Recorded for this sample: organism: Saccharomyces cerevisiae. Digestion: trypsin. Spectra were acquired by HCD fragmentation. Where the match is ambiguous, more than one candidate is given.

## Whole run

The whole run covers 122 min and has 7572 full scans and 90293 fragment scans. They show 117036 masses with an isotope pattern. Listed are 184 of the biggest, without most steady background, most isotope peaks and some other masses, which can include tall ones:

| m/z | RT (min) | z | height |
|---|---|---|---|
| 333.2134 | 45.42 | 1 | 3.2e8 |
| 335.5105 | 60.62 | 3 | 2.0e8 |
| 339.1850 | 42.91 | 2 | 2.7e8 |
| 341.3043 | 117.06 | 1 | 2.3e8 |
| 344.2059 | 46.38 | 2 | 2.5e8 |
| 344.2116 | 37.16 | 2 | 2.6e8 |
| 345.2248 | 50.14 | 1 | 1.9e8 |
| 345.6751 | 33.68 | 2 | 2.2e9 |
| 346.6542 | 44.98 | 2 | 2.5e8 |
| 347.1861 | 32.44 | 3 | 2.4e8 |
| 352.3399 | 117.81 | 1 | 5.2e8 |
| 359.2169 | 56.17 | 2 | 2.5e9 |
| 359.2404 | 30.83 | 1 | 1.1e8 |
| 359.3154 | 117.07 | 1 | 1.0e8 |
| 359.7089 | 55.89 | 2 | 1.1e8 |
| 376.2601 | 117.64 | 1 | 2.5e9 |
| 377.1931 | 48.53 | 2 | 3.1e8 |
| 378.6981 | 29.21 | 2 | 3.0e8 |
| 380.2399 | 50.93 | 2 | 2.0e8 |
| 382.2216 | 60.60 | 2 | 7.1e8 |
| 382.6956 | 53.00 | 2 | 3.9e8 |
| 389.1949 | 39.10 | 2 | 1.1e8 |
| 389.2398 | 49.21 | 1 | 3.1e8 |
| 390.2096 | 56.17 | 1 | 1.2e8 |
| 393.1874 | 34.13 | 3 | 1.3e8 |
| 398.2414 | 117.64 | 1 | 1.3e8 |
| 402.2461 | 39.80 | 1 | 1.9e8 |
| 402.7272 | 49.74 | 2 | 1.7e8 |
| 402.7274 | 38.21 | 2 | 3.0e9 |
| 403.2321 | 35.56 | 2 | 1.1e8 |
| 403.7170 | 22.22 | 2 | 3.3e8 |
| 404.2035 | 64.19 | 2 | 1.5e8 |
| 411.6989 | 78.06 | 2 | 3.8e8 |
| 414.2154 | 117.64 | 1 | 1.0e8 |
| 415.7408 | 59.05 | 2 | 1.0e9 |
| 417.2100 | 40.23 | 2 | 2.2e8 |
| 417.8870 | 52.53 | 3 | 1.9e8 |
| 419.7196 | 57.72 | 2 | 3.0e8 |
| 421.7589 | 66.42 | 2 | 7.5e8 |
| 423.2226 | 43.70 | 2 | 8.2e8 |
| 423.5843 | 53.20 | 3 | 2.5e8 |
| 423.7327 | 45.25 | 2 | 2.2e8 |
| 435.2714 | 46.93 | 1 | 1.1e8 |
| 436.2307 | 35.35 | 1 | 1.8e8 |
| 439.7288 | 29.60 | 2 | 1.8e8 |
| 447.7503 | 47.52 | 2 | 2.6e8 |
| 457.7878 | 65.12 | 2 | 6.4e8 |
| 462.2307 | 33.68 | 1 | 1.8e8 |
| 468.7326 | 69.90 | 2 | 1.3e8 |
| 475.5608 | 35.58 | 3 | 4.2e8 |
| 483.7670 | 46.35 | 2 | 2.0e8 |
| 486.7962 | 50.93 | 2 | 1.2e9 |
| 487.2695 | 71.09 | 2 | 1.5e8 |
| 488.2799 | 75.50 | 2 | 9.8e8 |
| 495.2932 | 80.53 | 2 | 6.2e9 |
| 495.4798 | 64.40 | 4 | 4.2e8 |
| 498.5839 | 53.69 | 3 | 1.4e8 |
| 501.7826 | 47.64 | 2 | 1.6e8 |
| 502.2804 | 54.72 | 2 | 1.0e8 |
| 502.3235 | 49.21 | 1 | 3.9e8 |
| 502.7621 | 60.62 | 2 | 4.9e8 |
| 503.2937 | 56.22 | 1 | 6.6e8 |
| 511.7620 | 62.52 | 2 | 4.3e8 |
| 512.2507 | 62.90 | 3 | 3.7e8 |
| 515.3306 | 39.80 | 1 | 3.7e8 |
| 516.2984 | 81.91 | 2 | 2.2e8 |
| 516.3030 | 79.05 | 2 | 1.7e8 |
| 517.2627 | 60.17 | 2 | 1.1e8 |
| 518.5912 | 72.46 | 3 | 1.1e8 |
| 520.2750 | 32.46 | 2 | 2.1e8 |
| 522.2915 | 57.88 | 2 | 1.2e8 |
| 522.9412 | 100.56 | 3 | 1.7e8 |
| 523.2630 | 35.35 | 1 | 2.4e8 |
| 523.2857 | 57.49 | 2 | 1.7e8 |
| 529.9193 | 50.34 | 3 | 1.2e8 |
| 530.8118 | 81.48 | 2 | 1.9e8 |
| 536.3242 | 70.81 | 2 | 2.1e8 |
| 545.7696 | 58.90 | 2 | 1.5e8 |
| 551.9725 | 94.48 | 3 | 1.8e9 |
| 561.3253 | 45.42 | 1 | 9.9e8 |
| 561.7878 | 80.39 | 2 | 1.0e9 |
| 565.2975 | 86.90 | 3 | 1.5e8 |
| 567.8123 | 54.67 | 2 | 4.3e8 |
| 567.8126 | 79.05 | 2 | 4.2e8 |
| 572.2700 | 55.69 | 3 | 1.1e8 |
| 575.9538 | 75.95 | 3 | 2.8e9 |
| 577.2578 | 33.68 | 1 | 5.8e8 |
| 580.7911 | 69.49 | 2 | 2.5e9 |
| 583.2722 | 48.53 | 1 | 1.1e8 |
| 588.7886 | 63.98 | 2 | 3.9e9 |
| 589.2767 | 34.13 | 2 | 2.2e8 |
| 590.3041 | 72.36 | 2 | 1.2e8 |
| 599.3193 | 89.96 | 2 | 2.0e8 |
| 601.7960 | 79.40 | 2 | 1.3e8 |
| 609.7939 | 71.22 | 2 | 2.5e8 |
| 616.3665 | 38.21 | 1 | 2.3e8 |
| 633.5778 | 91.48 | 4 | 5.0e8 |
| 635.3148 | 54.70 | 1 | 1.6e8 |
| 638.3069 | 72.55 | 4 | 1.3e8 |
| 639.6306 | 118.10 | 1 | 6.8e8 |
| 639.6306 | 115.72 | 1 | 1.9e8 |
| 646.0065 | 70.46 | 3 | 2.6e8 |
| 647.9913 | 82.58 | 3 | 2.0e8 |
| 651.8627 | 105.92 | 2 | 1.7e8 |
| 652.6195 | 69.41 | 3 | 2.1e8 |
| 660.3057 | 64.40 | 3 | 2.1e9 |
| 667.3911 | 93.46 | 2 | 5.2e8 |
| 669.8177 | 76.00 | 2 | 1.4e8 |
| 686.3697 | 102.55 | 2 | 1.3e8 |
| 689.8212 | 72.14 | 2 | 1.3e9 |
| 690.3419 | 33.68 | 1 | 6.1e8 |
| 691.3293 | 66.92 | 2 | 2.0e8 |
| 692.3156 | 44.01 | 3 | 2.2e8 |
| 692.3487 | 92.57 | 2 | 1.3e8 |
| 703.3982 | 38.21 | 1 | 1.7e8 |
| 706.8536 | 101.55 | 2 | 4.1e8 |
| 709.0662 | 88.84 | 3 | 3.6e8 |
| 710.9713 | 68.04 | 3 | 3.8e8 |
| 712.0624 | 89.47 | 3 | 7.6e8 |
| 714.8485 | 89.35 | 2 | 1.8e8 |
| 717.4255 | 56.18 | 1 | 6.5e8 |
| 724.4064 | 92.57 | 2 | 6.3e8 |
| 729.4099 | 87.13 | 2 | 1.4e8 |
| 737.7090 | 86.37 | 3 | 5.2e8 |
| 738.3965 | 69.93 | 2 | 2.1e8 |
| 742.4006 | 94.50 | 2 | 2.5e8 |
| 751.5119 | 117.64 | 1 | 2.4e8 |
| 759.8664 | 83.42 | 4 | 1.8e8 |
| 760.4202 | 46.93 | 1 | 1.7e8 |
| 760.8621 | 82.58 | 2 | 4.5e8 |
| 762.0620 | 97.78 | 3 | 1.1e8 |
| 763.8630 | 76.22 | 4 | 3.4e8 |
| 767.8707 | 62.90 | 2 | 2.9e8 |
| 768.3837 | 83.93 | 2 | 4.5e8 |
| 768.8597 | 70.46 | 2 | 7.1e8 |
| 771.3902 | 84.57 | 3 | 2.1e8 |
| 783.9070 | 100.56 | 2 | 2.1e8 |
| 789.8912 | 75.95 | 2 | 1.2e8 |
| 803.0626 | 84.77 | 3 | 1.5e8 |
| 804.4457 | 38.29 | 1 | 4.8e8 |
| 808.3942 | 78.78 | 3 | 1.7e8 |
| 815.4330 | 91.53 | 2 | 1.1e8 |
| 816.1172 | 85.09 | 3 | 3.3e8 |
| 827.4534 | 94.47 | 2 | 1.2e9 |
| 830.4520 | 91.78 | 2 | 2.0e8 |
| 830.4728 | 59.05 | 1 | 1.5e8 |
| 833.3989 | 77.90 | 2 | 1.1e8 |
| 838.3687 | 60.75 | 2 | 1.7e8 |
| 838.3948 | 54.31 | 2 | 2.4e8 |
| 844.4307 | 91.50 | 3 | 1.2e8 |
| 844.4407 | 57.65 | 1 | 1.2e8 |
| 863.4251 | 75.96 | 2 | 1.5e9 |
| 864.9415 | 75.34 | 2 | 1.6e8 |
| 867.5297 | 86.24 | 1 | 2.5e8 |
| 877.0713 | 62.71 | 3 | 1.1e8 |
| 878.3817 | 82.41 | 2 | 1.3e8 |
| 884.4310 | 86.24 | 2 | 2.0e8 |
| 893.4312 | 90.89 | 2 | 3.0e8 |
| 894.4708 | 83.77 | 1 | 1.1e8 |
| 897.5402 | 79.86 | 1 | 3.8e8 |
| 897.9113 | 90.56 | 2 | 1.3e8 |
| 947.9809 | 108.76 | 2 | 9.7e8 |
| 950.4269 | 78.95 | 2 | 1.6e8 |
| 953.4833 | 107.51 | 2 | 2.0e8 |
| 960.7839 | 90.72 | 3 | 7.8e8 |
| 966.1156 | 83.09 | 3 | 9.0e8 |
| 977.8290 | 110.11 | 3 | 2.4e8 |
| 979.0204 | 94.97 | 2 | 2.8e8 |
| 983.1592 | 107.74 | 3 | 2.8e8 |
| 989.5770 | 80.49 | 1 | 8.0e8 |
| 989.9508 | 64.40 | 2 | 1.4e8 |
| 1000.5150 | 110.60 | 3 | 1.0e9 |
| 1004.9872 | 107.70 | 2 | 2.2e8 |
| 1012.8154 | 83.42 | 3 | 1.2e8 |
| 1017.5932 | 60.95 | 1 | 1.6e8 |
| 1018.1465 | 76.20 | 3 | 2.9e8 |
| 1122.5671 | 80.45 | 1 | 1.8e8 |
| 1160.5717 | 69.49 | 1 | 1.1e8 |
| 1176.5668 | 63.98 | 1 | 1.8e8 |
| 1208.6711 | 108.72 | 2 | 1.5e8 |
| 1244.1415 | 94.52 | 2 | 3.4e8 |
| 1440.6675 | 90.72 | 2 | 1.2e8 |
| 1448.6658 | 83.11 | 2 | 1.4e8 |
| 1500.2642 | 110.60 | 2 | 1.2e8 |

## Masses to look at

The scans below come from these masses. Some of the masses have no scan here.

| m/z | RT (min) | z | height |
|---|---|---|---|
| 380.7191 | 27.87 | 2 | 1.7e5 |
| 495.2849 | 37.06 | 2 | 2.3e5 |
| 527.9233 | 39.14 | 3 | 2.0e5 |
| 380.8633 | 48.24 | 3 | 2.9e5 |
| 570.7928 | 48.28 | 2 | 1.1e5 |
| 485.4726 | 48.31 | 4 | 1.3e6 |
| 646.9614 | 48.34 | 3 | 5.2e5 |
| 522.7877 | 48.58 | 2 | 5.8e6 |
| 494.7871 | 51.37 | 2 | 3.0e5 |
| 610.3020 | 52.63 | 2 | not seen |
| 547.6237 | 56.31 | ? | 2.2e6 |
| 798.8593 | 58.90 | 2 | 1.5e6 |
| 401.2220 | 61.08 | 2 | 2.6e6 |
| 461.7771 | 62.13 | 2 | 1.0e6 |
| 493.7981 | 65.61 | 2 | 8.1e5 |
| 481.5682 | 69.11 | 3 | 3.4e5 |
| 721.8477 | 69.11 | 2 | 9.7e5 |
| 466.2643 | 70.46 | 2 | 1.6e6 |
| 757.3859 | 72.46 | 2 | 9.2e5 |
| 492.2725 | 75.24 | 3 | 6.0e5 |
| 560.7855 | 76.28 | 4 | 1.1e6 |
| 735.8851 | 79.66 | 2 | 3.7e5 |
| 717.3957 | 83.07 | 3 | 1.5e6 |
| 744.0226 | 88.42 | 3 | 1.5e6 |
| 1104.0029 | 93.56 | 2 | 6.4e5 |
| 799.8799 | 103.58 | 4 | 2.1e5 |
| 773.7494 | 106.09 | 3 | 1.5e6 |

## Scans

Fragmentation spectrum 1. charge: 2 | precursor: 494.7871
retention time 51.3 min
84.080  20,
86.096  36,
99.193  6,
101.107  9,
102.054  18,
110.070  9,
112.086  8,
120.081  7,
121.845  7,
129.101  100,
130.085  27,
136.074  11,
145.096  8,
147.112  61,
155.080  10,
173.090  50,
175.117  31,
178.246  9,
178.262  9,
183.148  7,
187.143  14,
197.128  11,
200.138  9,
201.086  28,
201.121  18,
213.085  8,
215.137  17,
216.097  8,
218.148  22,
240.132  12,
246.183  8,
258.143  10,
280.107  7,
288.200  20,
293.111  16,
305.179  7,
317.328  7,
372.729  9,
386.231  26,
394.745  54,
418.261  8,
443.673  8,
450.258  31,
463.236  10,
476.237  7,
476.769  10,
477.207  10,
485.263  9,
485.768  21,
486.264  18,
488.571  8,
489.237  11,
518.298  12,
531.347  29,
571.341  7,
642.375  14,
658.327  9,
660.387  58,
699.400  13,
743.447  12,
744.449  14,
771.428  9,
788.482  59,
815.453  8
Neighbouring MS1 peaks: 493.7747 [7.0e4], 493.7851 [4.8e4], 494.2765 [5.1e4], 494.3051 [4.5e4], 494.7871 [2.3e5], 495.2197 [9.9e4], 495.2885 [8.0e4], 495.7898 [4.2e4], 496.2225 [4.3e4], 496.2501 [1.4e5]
Peptide: AEKELSLAK [99%]
Interpreted peaks:
y1: 147.112
y2: 218.148
y4: 418.261
y5: 531.347
y6: 660.387
y7: 788.482
y7(2+): 394.745
b2: 201.086
y1-18: 129.101
y1-17: 130.085
y2-18: 200.138
y2-17: 201.121
y6-18: 642.375
y7-17(2+): 386.231
y8-18(2+): 450.258
a2: 173.090
EK-18 internal: 240.132
EK internal: 258.143
immonium K-17: 84.080
immonium L/I: 86.096
immonium K: 101.107
immonium E: 102.054

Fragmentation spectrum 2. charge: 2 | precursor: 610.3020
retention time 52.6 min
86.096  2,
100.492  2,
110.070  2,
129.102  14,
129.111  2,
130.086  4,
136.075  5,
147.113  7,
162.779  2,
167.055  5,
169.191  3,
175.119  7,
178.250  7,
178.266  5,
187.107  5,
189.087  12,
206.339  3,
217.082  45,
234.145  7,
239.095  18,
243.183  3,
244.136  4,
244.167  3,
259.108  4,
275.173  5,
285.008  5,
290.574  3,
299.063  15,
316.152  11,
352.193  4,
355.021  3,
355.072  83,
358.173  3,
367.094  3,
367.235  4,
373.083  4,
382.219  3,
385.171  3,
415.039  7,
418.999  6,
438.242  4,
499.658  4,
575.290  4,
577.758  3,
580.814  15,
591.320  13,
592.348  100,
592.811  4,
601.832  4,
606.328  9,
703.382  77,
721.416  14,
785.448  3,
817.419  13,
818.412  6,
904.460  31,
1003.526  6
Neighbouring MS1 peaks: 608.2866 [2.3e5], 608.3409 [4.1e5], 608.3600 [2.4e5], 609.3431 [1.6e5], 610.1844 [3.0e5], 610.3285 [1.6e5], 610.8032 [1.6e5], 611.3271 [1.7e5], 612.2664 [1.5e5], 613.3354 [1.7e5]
Peptide: SEVSNPPAYGAK [99%]
Interpreted peaks:
y1: 147.113
y3: 275.173
y4: 438.242
y6: 606.328
y7: 703.382
y7(2+): 352.193
y8: 817.419
y9: 904.460
y10: 1003.526
b2: 217.082
b3: 316.152
y1-18: 129.102
y1-17: 130.086
b4-18: 385.171
a2: 189.087
immonium Y: 136.075

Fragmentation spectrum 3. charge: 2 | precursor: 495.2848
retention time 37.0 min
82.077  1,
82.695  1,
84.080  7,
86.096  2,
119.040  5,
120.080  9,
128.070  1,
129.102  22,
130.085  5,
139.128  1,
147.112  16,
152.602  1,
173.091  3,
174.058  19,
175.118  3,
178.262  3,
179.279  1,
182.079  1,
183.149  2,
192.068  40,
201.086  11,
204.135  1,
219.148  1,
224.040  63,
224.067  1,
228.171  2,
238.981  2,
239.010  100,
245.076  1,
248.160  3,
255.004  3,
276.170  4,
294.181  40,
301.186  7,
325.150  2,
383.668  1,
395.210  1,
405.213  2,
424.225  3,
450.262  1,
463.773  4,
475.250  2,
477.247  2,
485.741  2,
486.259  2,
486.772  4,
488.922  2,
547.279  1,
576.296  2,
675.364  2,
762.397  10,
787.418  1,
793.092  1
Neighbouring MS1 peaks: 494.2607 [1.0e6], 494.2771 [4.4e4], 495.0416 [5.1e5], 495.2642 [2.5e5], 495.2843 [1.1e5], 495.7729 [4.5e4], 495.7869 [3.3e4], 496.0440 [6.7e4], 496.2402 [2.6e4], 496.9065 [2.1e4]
Peptide: KVSVSSTPGK [90%]
Interpreted peaks:
y1: 147.112
y2: 204.135
y3: 301.186
y6: 576.296
y7: 675.364
y8: 762.397
b2: 228.171
y1-18: 129.102
y1-17: 130.085
p-17(2+): 486.772
immonium K-17: 84.080

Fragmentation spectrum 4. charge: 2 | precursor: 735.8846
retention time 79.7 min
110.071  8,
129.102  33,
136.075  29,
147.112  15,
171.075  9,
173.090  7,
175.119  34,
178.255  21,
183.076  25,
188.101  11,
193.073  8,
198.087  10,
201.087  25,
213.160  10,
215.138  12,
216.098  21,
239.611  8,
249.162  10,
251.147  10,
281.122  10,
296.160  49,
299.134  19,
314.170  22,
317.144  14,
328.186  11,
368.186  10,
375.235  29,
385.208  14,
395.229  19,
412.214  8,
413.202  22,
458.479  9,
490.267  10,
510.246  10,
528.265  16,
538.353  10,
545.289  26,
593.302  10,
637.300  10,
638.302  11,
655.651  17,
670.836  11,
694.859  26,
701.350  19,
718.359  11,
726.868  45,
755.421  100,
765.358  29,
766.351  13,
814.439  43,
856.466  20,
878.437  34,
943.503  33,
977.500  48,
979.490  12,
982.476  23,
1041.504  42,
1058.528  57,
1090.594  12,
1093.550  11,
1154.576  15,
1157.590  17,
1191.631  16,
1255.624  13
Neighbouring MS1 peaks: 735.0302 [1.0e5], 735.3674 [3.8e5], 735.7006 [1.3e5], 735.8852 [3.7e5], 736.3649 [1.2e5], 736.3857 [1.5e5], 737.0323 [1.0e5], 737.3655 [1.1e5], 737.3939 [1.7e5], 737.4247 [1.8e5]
Peptide: KSTLYLQM(ox)DSLR [99%]
Interpreted peaks:
y1: 175.119
y3: 375.235
y4: 490.267
y5: 637.300
y6: 765.358
y7: 878.437
y8: 1041.504
y9: 1154.576
y10: 1255.624
y7-64: 814.439
y8-64: 977.500
y9-64: 1090.594
y10-64: 1191.631
p-18(2+): 726.868
immonium Y: 136.075

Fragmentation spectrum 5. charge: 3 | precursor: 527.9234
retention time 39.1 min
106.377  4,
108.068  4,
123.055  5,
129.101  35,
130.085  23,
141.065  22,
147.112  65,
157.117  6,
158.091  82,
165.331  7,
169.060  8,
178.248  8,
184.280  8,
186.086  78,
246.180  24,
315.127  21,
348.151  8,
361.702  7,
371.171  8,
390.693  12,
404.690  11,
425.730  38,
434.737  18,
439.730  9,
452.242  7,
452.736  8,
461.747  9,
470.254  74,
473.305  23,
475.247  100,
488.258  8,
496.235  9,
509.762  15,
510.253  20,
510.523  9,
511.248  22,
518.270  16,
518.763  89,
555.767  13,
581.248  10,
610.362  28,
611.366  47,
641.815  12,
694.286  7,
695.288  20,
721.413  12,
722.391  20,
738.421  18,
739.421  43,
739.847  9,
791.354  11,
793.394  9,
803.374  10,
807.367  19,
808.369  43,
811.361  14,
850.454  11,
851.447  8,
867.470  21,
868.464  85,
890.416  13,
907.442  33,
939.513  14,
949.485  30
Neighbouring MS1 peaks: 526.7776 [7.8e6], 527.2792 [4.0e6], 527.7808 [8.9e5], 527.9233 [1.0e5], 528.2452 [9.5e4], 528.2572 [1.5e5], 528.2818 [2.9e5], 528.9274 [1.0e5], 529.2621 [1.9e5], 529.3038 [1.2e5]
Peptide: NANATVTVC[+71.0371]HSHTR [90%]
Interpreted peaks:
y6: 811.361
y9(2+): 555.767
y11(2+): 641.815
b2: 186.086
b4: 371.171
b2-17: 169.060
a2: 158.091
Apparently also in the isolation window: NAEQHNLVK, 2+, precursor 526.78. Ions: y1 147.112, y2 246.180, b3 315.127, y4 473.305, y5 610.362, b6 694.286, y6 738.421, b7 807.367

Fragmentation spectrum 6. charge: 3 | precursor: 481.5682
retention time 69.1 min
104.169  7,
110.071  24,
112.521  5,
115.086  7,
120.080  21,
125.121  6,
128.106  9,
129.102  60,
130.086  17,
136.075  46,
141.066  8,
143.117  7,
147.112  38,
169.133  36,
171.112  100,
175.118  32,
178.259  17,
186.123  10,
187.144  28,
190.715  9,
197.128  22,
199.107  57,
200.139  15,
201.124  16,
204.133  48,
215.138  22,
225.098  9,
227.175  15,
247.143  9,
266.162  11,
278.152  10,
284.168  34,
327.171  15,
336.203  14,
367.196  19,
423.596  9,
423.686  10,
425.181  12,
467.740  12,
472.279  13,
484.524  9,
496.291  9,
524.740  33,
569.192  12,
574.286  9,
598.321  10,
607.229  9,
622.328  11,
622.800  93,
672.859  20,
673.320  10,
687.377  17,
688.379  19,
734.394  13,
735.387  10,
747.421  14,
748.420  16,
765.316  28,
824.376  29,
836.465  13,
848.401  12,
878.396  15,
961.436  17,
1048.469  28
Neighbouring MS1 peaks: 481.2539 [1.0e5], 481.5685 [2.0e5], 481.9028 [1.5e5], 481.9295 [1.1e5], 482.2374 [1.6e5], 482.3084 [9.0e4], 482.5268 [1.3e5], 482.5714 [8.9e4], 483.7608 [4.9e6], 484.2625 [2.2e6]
Peptide: PTPVSHNDDLYGK [99%]
Interpreted peaks:
y1: 147.112
y2: 204.133
y3: 367.196
y7: 824.376
y8: 961.436
y9: 1048.469
y9(2+): 524.740
y11(2+): 622.800
y12(2+): 673.320
b2: 199.107
y1-18: 129.102
y1-17: 130.086
y2-18: 186.123
b3-18: 278.152
a2: 171.112
PV-28 internal: 169.133
PV internal: 197.128
SH internal: 225.098
immonium H: 110.071
immonium Y: 136.075

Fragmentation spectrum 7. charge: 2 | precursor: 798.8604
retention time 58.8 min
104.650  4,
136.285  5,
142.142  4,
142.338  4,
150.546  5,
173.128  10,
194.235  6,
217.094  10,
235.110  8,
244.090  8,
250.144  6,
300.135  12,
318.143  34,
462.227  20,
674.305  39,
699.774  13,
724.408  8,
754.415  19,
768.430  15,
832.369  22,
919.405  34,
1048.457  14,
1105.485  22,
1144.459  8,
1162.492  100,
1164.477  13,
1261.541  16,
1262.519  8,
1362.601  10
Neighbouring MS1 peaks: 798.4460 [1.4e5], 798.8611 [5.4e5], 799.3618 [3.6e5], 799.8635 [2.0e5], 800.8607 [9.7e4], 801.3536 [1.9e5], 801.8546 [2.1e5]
Peptide: FSTVGGESGTPDTARD [99%]
Interpreted peaks:
y4: 462.227
y6: 674.305
y8: 832.369
y9: 919.405
y10: 1048.457
y11: 1105.485
y12: 1162.492
y13: 1261.541
y14: 1362.601
b2: 235.110
y12-18: 1144.459
b2-18: 217.094
b3-18: 318.143
GGE internal: 244.090

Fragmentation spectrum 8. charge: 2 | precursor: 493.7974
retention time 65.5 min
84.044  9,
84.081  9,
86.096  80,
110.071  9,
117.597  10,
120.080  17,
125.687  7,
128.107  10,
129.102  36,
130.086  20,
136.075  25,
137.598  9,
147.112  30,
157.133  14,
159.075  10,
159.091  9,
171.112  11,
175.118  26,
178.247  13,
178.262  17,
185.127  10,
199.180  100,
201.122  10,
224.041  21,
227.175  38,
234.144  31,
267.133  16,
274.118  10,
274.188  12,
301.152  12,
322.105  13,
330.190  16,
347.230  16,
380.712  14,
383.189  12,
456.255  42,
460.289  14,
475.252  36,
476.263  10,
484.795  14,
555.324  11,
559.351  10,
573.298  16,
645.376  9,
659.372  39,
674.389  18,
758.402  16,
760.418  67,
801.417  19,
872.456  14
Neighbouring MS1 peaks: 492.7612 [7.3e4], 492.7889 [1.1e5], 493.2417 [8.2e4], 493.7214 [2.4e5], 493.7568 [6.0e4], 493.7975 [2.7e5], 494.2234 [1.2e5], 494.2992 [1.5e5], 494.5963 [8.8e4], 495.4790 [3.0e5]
Peptide: LITPSQISK [80%]; else something unlisted [20%]
Interpreted peaks:
y1: 147.112
y2: 234.144
y3: 347.230
y6: 659.372
y6(2+): 330.190
y7: 760.418
y7(2+): 380.712
b2: 227.175
y1-18: 129.102
y1-17: 130.086
a2: 199.180
p-18(2+): 484.795
IS internal: 201.122
immonium Q-17: 84.044
immonium K-17: 84.081
immonium L/I: 86.096

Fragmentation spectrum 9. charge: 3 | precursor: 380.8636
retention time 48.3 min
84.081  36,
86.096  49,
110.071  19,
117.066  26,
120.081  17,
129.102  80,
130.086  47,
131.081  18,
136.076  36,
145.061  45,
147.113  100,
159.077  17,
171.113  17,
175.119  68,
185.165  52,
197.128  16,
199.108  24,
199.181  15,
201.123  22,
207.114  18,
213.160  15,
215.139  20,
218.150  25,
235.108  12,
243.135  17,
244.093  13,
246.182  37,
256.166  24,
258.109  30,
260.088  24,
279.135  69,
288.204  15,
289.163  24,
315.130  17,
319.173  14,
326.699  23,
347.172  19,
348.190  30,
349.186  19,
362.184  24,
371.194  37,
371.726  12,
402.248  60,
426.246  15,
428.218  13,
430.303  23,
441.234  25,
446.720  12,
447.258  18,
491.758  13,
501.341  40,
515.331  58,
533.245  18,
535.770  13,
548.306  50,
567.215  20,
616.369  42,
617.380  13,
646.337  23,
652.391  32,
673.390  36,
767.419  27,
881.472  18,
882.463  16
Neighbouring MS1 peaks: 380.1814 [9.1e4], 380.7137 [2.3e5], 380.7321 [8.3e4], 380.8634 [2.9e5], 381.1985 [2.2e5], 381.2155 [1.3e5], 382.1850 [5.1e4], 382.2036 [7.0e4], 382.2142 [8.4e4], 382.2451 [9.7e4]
Peptide: ASTNDHILNR [99%]
Interpreted peaks:
y1: 175.119
y2: 289.163
y3: 402.248
y4: 515.331
y5: 652.391
y5(2+): 326.699
y6: 767.419
y7(2+): 441.234
y8(2+): 491.758
b2: 159.077
a2: 131.081
immonium L/I: 86.096
immonium H: 110.071

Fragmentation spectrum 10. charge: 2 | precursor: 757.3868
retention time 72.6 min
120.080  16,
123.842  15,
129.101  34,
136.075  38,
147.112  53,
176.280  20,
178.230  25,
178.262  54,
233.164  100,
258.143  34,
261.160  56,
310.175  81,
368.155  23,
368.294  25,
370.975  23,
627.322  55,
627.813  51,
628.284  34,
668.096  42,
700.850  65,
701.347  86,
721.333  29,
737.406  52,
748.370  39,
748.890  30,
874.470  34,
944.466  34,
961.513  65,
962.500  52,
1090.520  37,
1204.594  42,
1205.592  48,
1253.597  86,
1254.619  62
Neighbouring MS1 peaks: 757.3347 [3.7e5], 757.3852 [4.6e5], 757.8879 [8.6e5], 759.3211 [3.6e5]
Peptide: IFYESHGKLEYK [99%]
Interpreted peaks:
y1: 147.112
y2: 310.175
y6: 737.406
y7: 874.470
y8: 961.513
y10: 1253.597
y10(2+): 627.322
y11(2+): 700.850
b2: 261.160
b10: 1204.594
y1-18: 129.101
b8-18: 944.466
a2: 233.164
p-18(2+): 748.370
immonium F: 120.080
immonium Y: 136.075
y11(2+) M+1: 701.347
b10 M+1: 1205.592

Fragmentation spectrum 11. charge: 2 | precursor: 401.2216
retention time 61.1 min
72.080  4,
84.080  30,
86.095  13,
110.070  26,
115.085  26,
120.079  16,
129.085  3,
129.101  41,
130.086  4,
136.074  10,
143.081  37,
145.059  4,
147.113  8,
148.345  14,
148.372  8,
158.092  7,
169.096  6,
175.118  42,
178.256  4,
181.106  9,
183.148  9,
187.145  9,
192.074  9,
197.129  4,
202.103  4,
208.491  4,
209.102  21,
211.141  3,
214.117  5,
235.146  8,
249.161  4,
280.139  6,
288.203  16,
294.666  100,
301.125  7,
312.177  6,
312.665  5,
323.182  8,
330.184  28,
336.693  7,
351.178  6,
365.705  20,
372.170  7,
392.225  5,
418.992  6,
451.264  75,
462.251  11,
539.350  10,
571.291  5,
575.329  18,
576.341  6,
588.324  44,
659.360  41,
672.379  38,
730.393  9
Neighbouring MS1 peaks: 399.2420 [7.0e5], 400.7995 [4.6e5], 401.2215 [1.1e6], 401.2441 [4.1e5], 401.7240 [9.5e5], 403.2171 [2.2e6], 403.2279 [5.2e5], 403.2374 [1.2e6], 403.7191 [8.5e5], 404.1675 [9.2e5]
Peptide: none found

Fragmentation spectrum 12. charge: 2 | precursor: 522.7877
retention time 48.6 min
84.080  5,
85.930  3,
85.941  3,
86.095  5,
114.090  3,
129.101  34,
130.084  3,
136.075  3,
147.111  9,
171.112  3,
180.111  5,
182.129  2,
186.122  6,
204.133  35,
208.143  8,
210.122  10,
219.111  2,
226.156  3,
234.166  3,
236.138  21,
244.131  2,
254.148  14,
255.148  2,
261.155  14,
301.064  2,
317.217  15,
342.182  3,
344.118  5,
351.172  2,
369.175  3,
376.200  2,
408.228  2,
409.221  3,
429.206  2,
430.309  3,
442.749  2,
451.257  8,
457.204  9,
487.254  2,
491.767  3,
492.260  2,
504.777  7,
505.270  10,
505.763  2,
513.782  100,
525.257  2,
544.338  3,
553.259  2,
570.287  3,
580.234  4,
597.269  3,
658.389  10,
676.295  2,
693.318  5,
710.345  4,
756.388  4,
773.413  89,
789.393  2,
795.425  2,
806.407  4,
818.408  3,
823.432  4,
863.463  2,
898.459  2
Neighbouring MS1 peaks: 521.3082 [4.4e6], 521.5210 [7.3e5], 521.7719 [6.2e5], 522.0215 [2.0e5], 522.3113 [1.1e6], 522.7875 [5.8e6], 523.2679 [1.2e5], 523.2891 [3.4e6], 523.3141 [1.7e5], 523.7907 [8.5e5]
Peptide: (ac)-TKDNNLLGK [90%]
Interpreted peaks:
y1: 147.111
y2: 204.133
y3: 317.217
y4: 430.309
y5: 544.338
y6: 658.389
y7: 773.413
y8(2+): 451.257
b8: 898.459
y1-18: 129.101
y1-17: 130.084
y2-18: 186.122
y7-17: 756.388
y8-17(2+): 442.749
b2-18: 254.148
b3-18: 369.175
b5-18: 597.269
b6-18: 710.345
b7-18: 823.432
p-18(2+): 513.782
LG internal: 171.112
DNN internal: 344.118
DNNL internal: 457.204
immonium K-17: 84.080
immonium L/I: 86.095

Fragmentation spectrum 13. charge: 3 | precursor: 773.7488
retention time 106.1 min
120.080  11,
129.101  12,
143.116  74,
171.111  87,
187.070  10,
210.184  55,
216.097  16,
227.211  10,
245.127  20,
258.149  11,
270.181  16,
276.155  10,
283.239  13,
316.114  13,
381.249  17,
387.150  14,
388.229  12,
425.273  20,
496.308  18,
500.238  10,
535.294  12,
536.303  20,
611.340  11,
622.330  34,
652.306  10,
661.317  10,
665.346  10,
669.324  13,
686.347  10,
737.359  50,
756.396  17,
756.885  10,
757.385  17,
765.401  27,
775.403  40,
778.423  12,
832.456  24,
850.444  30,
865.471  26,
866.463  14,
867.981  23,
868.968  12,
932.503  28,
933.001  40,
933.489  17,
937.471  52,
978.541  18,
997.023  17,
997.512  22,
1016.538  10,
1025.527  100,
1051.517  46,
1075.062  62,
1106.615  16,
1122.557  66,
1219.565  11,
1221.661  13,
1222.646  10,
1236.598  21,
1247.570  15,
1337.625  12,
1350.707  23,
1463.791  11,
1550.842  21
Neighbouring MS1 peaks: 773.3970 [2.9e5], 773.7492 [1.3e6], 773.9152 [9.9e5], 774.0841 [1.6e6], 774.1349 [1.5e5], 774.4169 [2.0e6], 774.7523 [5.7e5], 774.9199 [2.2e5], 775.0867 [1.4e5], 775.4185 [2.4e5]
Peptide: AVVGEEALSIEDKLSLEFLEK [99%]
Interpreted peaks:
y2: 276.155
y4: 536.303
y5: 665.346
y6: 778.423
y7: 865.471
y8: 978.541
y10: 1221.661
y10(2+): 611.340
y11: 1350.707
y12: 1463.791
y13: 1550.842
y14(2+): 832.456
y15(2+): 867.981
y16(2+): 932.503
y17(2+): 997.023
y18(2+): 1025.527
y19(2+): 1075.062
b2: 171.111
b3: 270.181
y1-18: 129.101
y2-18: 258.149
y18-18(2+): 1016.538
a2: 143.116
GE internal: 187.070
GEE internal: 316.114
GEEA internal: 387.150
immonium F: 120.080
y16(2+) M+1: 933.001

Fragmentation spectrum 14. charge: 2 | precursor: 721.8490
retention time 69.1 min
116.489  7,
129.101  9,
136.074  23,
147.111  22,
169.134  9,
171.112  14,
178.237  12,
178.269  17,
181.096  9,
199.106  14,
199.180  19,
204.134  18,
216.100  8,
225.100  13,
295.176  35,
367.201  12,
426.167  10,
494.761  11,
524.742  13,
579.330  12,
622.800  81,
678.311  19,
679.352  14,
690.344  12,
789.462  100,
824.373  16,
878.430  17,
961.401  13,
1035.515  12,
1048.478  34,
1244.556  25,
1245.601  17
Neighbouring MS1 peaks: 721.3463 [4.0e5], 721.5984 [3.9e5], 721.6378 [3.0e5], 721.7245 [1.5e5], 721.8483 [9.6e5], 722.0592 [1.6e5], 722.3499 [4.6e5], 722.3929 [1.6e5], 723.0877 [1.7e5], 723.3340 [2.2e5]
The same neutral mass as scan 6, at another charge and at about the same time. Recurring here: scan 6's b2, y1, y2, y3, y7, y9, y9(2+) and y11(2+).
Peptide: PTPVSHNDDLYGK [99%]
Interpreted peaks:
y1: 147.111
y2: 204.134
y3: 367.201
y7: 824.373
y9: 1048.478
y9(2+): 524.742
y11(2+): 622.800
b2: 199.106
y1-18: 129.101
b2-18: 181.096
a2: 171.112
immonium Y: 136.074

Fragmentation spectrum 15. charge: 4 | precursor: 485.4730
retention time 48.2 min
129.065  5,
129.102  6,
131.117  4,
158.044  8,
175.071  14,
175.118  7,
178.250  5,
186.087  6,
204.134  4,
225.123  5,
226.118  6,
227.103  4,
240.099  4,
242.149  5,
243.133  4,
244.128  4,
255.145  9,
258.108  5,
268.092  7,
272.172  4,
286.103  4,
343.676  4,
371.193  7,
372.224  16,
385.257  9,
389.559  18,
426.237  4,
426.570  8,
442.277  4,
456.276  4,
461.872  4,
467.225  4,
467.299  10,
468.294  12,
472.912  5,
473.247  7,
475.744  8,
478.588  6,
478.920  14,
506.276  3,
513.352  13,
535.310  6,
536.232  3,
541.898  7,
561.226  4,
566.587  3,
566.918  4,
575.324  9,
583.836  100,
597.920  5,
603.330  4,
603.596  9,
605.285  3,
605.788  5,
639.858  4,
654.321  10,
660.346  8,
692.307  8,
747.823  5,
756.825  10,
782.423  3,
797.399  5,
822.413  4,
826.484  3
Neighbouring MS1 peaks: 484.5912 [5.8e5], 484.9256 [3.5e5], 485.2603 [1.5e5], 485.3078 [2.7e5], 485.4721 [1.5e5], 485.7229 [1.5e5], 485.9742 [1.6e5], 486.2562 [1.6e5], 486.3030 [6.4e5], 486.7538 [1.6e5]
Peptide: LQGQEC[+71.0371]C[+71.0371]HTHGPAYPR [90%]
Interpreted peaks:
y1: 175.118
y2: 272.172
y4: 506.276
y5: 603.330
y6: 660.346
y7: 797.399
y10(2+): 605.285
y11(2+): 692.307
y11(3+): 461.872
y12(2+): 756.825
y14(3+): 566.587
b2: 242.149
y2-17: 255.145
y12-18(2+): 747.823
b2-17: 225.123
y14(3+) M+1: 566.918
y10(2+) M+1: 605.788

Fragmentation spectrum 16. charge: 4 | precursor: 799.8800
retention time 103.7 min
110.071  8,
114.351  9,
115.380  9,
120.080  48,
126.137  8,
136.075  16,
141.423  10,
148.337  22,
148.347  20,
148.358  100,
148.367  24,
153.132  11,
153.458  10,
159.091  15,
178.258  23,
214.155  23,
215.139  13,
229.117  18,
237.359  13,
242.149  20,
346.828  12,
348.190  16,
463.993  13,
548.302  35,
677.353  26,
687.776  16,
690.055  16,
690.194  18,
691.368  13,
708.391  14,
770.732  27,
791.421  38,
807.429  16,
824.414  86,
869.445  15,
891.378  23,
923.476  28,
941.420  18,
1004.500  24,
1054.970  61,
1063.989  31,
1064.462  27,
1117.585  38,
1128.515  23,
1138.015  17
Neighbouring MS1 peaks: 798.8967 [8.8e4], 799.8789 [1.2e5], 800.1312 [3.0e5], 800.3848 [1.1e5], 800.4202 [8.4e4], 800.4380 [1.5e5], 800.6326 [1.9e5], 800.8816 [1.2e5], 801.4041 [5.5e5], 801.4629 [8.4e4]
Peptide: unassigned

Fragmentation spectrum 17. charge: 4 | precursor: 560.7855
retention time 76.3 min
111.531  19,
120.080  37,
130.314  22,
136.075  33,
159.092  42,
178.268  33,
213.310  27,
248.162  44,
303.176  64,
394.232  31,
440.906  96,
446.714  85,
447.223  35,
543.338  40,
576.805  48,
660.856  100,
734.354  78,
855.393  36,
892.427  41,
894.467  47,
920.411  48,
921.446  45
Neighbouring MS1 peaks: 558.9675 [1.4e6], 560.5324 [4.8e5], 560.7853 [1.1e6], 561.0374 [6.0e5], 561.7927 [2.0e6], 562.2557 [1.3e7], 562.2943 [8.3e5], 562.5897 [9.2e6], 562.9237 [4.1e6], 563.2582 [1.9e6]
Peptide: YLREDGWPALAIHGDKDQR [90%]
Interpreted peaks:
y2: 303.176
y7: 855.393
y10(2+): 576.805
y12(2+): 660.856
y12(3+): 440.906
b6: 734.354
b7: 920.411
a7: 892.427
immonium Y: 136.075
immonium W: 159.092

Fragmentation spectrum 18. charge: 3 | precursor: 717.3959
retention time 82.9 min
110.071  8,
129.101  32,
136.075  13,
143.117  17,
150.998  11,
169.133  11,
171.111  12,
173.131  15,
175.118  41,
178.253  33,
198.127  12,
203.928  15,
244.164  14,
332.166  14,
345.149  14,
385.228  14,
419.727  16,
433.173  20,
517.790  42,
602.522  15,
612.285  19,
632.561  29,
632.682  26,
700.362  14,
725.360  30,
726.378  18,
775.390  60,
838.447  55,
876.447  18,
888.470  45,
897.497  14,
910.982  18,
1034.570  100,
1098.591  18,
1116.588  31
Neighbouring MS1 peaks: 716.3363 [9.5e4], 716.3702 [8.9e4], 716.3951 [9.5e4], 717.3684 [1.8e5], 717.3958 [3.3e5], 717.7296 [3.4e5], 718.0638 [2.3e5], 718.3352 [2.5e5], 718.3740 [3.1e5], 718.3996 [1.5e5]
Peptide: KITGWITQSTPVLLNHGER [90%]
Interpreted peaks:
y1: 175.118
y5: 612.285
y6: 725.360
y7: 838.447
y7(2+): 419.727
y9: 1034.570
y9(2+): 517.790
y13(2+): 726.378
b10: 1116.588
b10-18: 1098.591
immonium H: 110.071

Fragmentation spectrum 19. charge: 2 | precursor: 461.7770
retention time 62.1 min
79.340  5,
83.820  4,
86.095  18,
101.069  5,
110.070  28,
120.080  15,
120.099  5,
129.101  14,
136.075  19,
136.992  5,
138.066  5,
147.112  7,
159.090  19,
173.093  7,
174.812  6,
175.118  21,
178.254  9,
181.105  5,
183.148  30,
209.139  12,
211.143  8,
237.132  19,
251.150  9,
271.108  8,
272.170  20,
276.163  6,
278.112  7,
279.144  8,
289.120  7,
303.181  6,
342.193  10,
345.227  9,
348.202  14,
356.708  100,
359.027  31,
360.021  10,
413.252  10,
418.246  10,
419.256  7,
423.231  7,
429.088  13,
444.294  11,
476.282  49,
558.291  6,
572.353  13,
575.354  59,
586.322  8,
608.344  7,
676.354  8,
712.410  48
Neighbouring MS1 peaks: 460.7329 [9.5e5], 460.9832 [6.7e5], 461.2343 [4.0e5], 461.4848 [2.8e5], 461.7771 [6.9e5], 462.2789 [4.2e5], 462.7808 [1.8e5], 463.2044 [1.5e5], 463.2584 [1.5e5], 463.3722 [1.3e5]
Peptide: PLHVSLTR [99%]
Interpreted peaks:
y1: 175.118
y2: 276.163
y4: 476.282
y5: 575.354
y6: 712.410
y6(2+): 356.708
y7(2+): 413.252
b2: 211.143
b3: 348.202
a2: 183.148
HV-28 internal: 209.139
HV internal: 237.132
LH internal: 251.150
immonium L/I: 86.095
immonium H: 110.070

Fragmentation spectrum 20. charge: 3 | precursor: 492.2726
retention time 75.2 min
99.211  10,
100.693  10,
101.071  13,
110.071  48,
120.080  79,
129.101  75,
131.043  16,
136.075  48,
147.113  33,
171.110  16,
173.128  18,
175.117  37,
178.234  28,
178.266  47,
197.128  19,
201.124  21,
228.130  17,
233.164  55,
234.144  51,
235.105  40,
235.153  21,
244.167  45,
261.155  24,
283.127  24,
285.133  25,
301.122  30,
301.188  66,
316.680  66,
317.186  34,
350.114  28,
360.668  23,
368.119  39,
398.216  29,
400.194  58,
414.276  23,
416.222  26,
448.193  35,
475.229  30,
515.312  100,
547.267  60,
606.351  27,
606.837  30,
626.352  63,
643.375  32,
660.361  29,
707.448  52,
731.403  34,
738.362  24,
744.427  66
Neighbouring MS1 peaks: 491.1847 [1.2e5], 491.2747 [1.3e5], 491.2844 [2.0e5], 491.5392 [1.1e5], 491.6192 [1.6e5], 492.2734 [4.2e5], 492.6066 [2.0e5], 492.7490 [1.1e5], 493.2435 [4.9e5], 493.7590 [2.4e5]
Peptide: VYHFIATQTLGPK [99%]
Interpreted peaks:
y1: 147.113
y2: 244.167
y3: 301.188
y4: 414.276
y5: 515.312
y6: 643.375
y7: 744.427
y11(2+): 606.837
b3: 400.194
b4: 547.267
b5: 660.361
y1-18: 129.101
y6-17: 626.352
HF internal: 285.133
HFI internal: 398.216
immonium Q: 101.071
immonium H: 110.071
immonium F: 120.080
immonium Y: 136.075

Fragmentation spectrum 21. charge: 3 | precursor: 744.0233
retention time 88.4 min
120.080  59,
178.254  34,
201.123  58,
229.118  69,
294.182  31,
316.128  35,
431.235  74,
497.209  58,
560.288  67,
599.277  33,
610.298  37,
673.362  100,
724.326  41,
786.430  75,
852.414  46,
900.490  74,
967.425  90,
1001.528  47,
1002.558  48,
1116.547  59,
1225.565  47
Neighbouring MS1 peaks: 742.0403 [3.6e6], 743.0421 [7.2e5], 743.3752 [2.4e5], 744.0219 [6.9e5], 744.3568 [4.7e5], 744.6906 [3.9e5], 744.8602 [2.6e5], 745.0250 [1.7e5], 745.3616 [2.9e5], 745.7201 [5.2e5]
Peptide: SGNTHLGGQDFDTNLLEHFK [99%]
Interpreted peaks:
y2: 294.182
y3: 431.235
y4: 560.288
y5: 673.362
y7: 900.490
y8: 1001.528
y9: 1116.547
b5: 497.209
b6: 610.298
b8: 724.326
b10: 967.425
immonium F: 120.080

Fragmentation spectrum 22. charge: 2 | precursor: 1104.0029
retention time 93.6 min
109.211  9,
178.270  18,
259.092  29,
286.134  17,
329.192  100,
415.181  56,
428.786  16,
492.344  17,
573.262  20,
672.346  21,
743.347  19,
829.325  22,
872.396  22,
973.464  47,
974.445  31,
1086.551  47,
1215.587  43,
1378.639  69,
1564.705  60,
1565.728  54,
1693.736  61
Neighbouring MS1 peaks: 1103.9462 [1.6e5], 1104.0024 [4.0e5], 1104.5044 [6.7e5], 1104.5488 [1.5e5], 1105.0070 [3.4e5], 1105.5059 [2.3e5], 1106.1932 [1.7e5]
Peptide: GVEEVEGEYELTEAVEDGPR [99%]
Interpreted peaks:
y3: 329.192
y5: 573.262
y8: 872.396
y9: 973.464
y10: 1086.551
y11: 1215.587
y12: 1378.639
y14: 1564.705
y15: 1693.736
b4: 415.181
EE internal: 259.092

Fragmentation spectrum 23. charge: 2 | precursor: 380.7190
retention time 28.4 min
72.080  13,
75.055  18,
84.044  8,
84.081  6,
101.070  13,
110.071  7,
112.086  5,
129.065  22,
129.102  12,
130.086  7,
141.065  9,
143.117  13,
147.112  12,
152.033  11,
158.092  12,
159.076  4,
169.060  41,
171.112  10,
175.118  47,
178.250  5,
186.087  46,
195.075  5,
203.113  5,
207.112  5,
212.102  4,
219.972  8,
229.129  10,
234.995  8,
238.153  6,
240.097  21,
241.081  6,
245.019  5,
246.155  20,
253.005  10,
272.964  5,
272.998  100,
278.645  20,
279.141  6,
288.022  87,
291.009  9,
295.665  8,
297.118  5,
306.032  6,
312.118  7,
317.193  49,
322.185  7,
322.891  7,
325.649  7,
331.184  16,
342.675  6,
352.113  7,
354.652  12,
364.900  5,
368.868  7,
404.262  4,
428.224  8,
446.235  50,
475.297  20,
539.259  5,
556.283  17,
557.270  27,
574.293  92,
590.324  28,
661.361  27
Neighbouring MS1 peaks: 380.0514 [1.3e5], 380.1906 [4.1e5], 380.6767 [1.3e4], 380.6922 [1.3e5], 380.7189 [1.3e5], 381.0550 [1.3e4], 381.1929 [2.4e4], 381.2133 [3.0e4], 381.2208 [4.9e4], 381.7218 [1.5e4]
Peptide: VADATKR [95%]
Interpreted peaks:
y1: 175.118
y3: 404.262
y4: 475.297
y4(2+): 238.153
y5: 590.324
y5(2+): 295.665
y6: 661.361
y6(2+): 331.184
b2: 171.112
y1-17: 158.092
a2: 143.117
immonium V: 72.080
immonium K-17: 84.081
immonium R-17: 112.086

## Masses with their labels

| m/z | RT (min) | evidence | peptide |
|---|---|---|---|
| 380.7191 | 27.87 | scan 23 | VADATKR |
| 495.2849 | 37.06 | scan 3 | KVSVSSTPGK |
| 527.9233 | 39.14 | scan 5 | NANATVTVC[+71.0371]HSHTR |
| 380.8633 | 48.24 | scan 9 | ASTNDHILNR |
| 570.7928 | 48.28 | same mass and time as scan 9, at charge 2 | ASTNDHILNR |
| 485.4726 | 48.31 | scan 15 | LQGQEC[+71.0371]C[+71.0371]HTHGPAYPR |
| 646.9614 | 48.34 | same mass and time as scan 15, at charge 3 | LQGQEC[+71.0371]C[+71.0371]HTHGPAYPR |
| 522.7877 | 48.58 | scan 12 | (ac)-TKDNNLLGK |
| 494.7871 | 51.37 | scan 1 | AEKELSLAK |
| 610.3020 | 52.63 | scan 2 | SEVSNPPAYGAK |
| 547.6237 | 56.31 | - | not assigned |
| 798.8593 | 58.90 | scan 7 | FSTVGGESGTPDTARD |
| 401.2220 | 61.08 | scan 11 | not assigned |
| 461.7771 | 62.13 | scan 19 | PLHVSLTR |
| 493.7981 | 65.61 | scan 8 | LITPSQISK (uncertain) |
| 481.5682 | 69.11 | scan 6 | PTPVSHNDDLYGK |
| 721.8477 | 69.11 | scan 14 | PTPVSHNDDLYGK |
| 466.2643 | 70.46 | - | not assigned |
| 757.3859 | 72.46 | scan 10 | IFYESHGKLEYK |
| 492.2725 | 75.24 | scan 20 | VYHFIATQTLGPK |
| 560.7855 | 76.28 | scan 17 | YLREDGWPALAIHGDKDQR |
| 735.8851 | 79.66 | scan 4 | KSTLYLQM(ox)DSLR |
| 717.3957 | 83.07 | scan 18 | KITGWITQSTPVLLNHGER |
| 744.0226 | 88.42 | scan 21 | SGNTHLGGQDFDTNLLEHFK |
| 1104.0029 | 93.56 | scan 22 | GVEEVEGEYELTEAVEDGPR |
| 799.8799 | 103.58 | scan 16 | not assigned |
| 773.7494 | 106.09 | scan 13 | AVVGEEALSIEDKLSLEFLEK |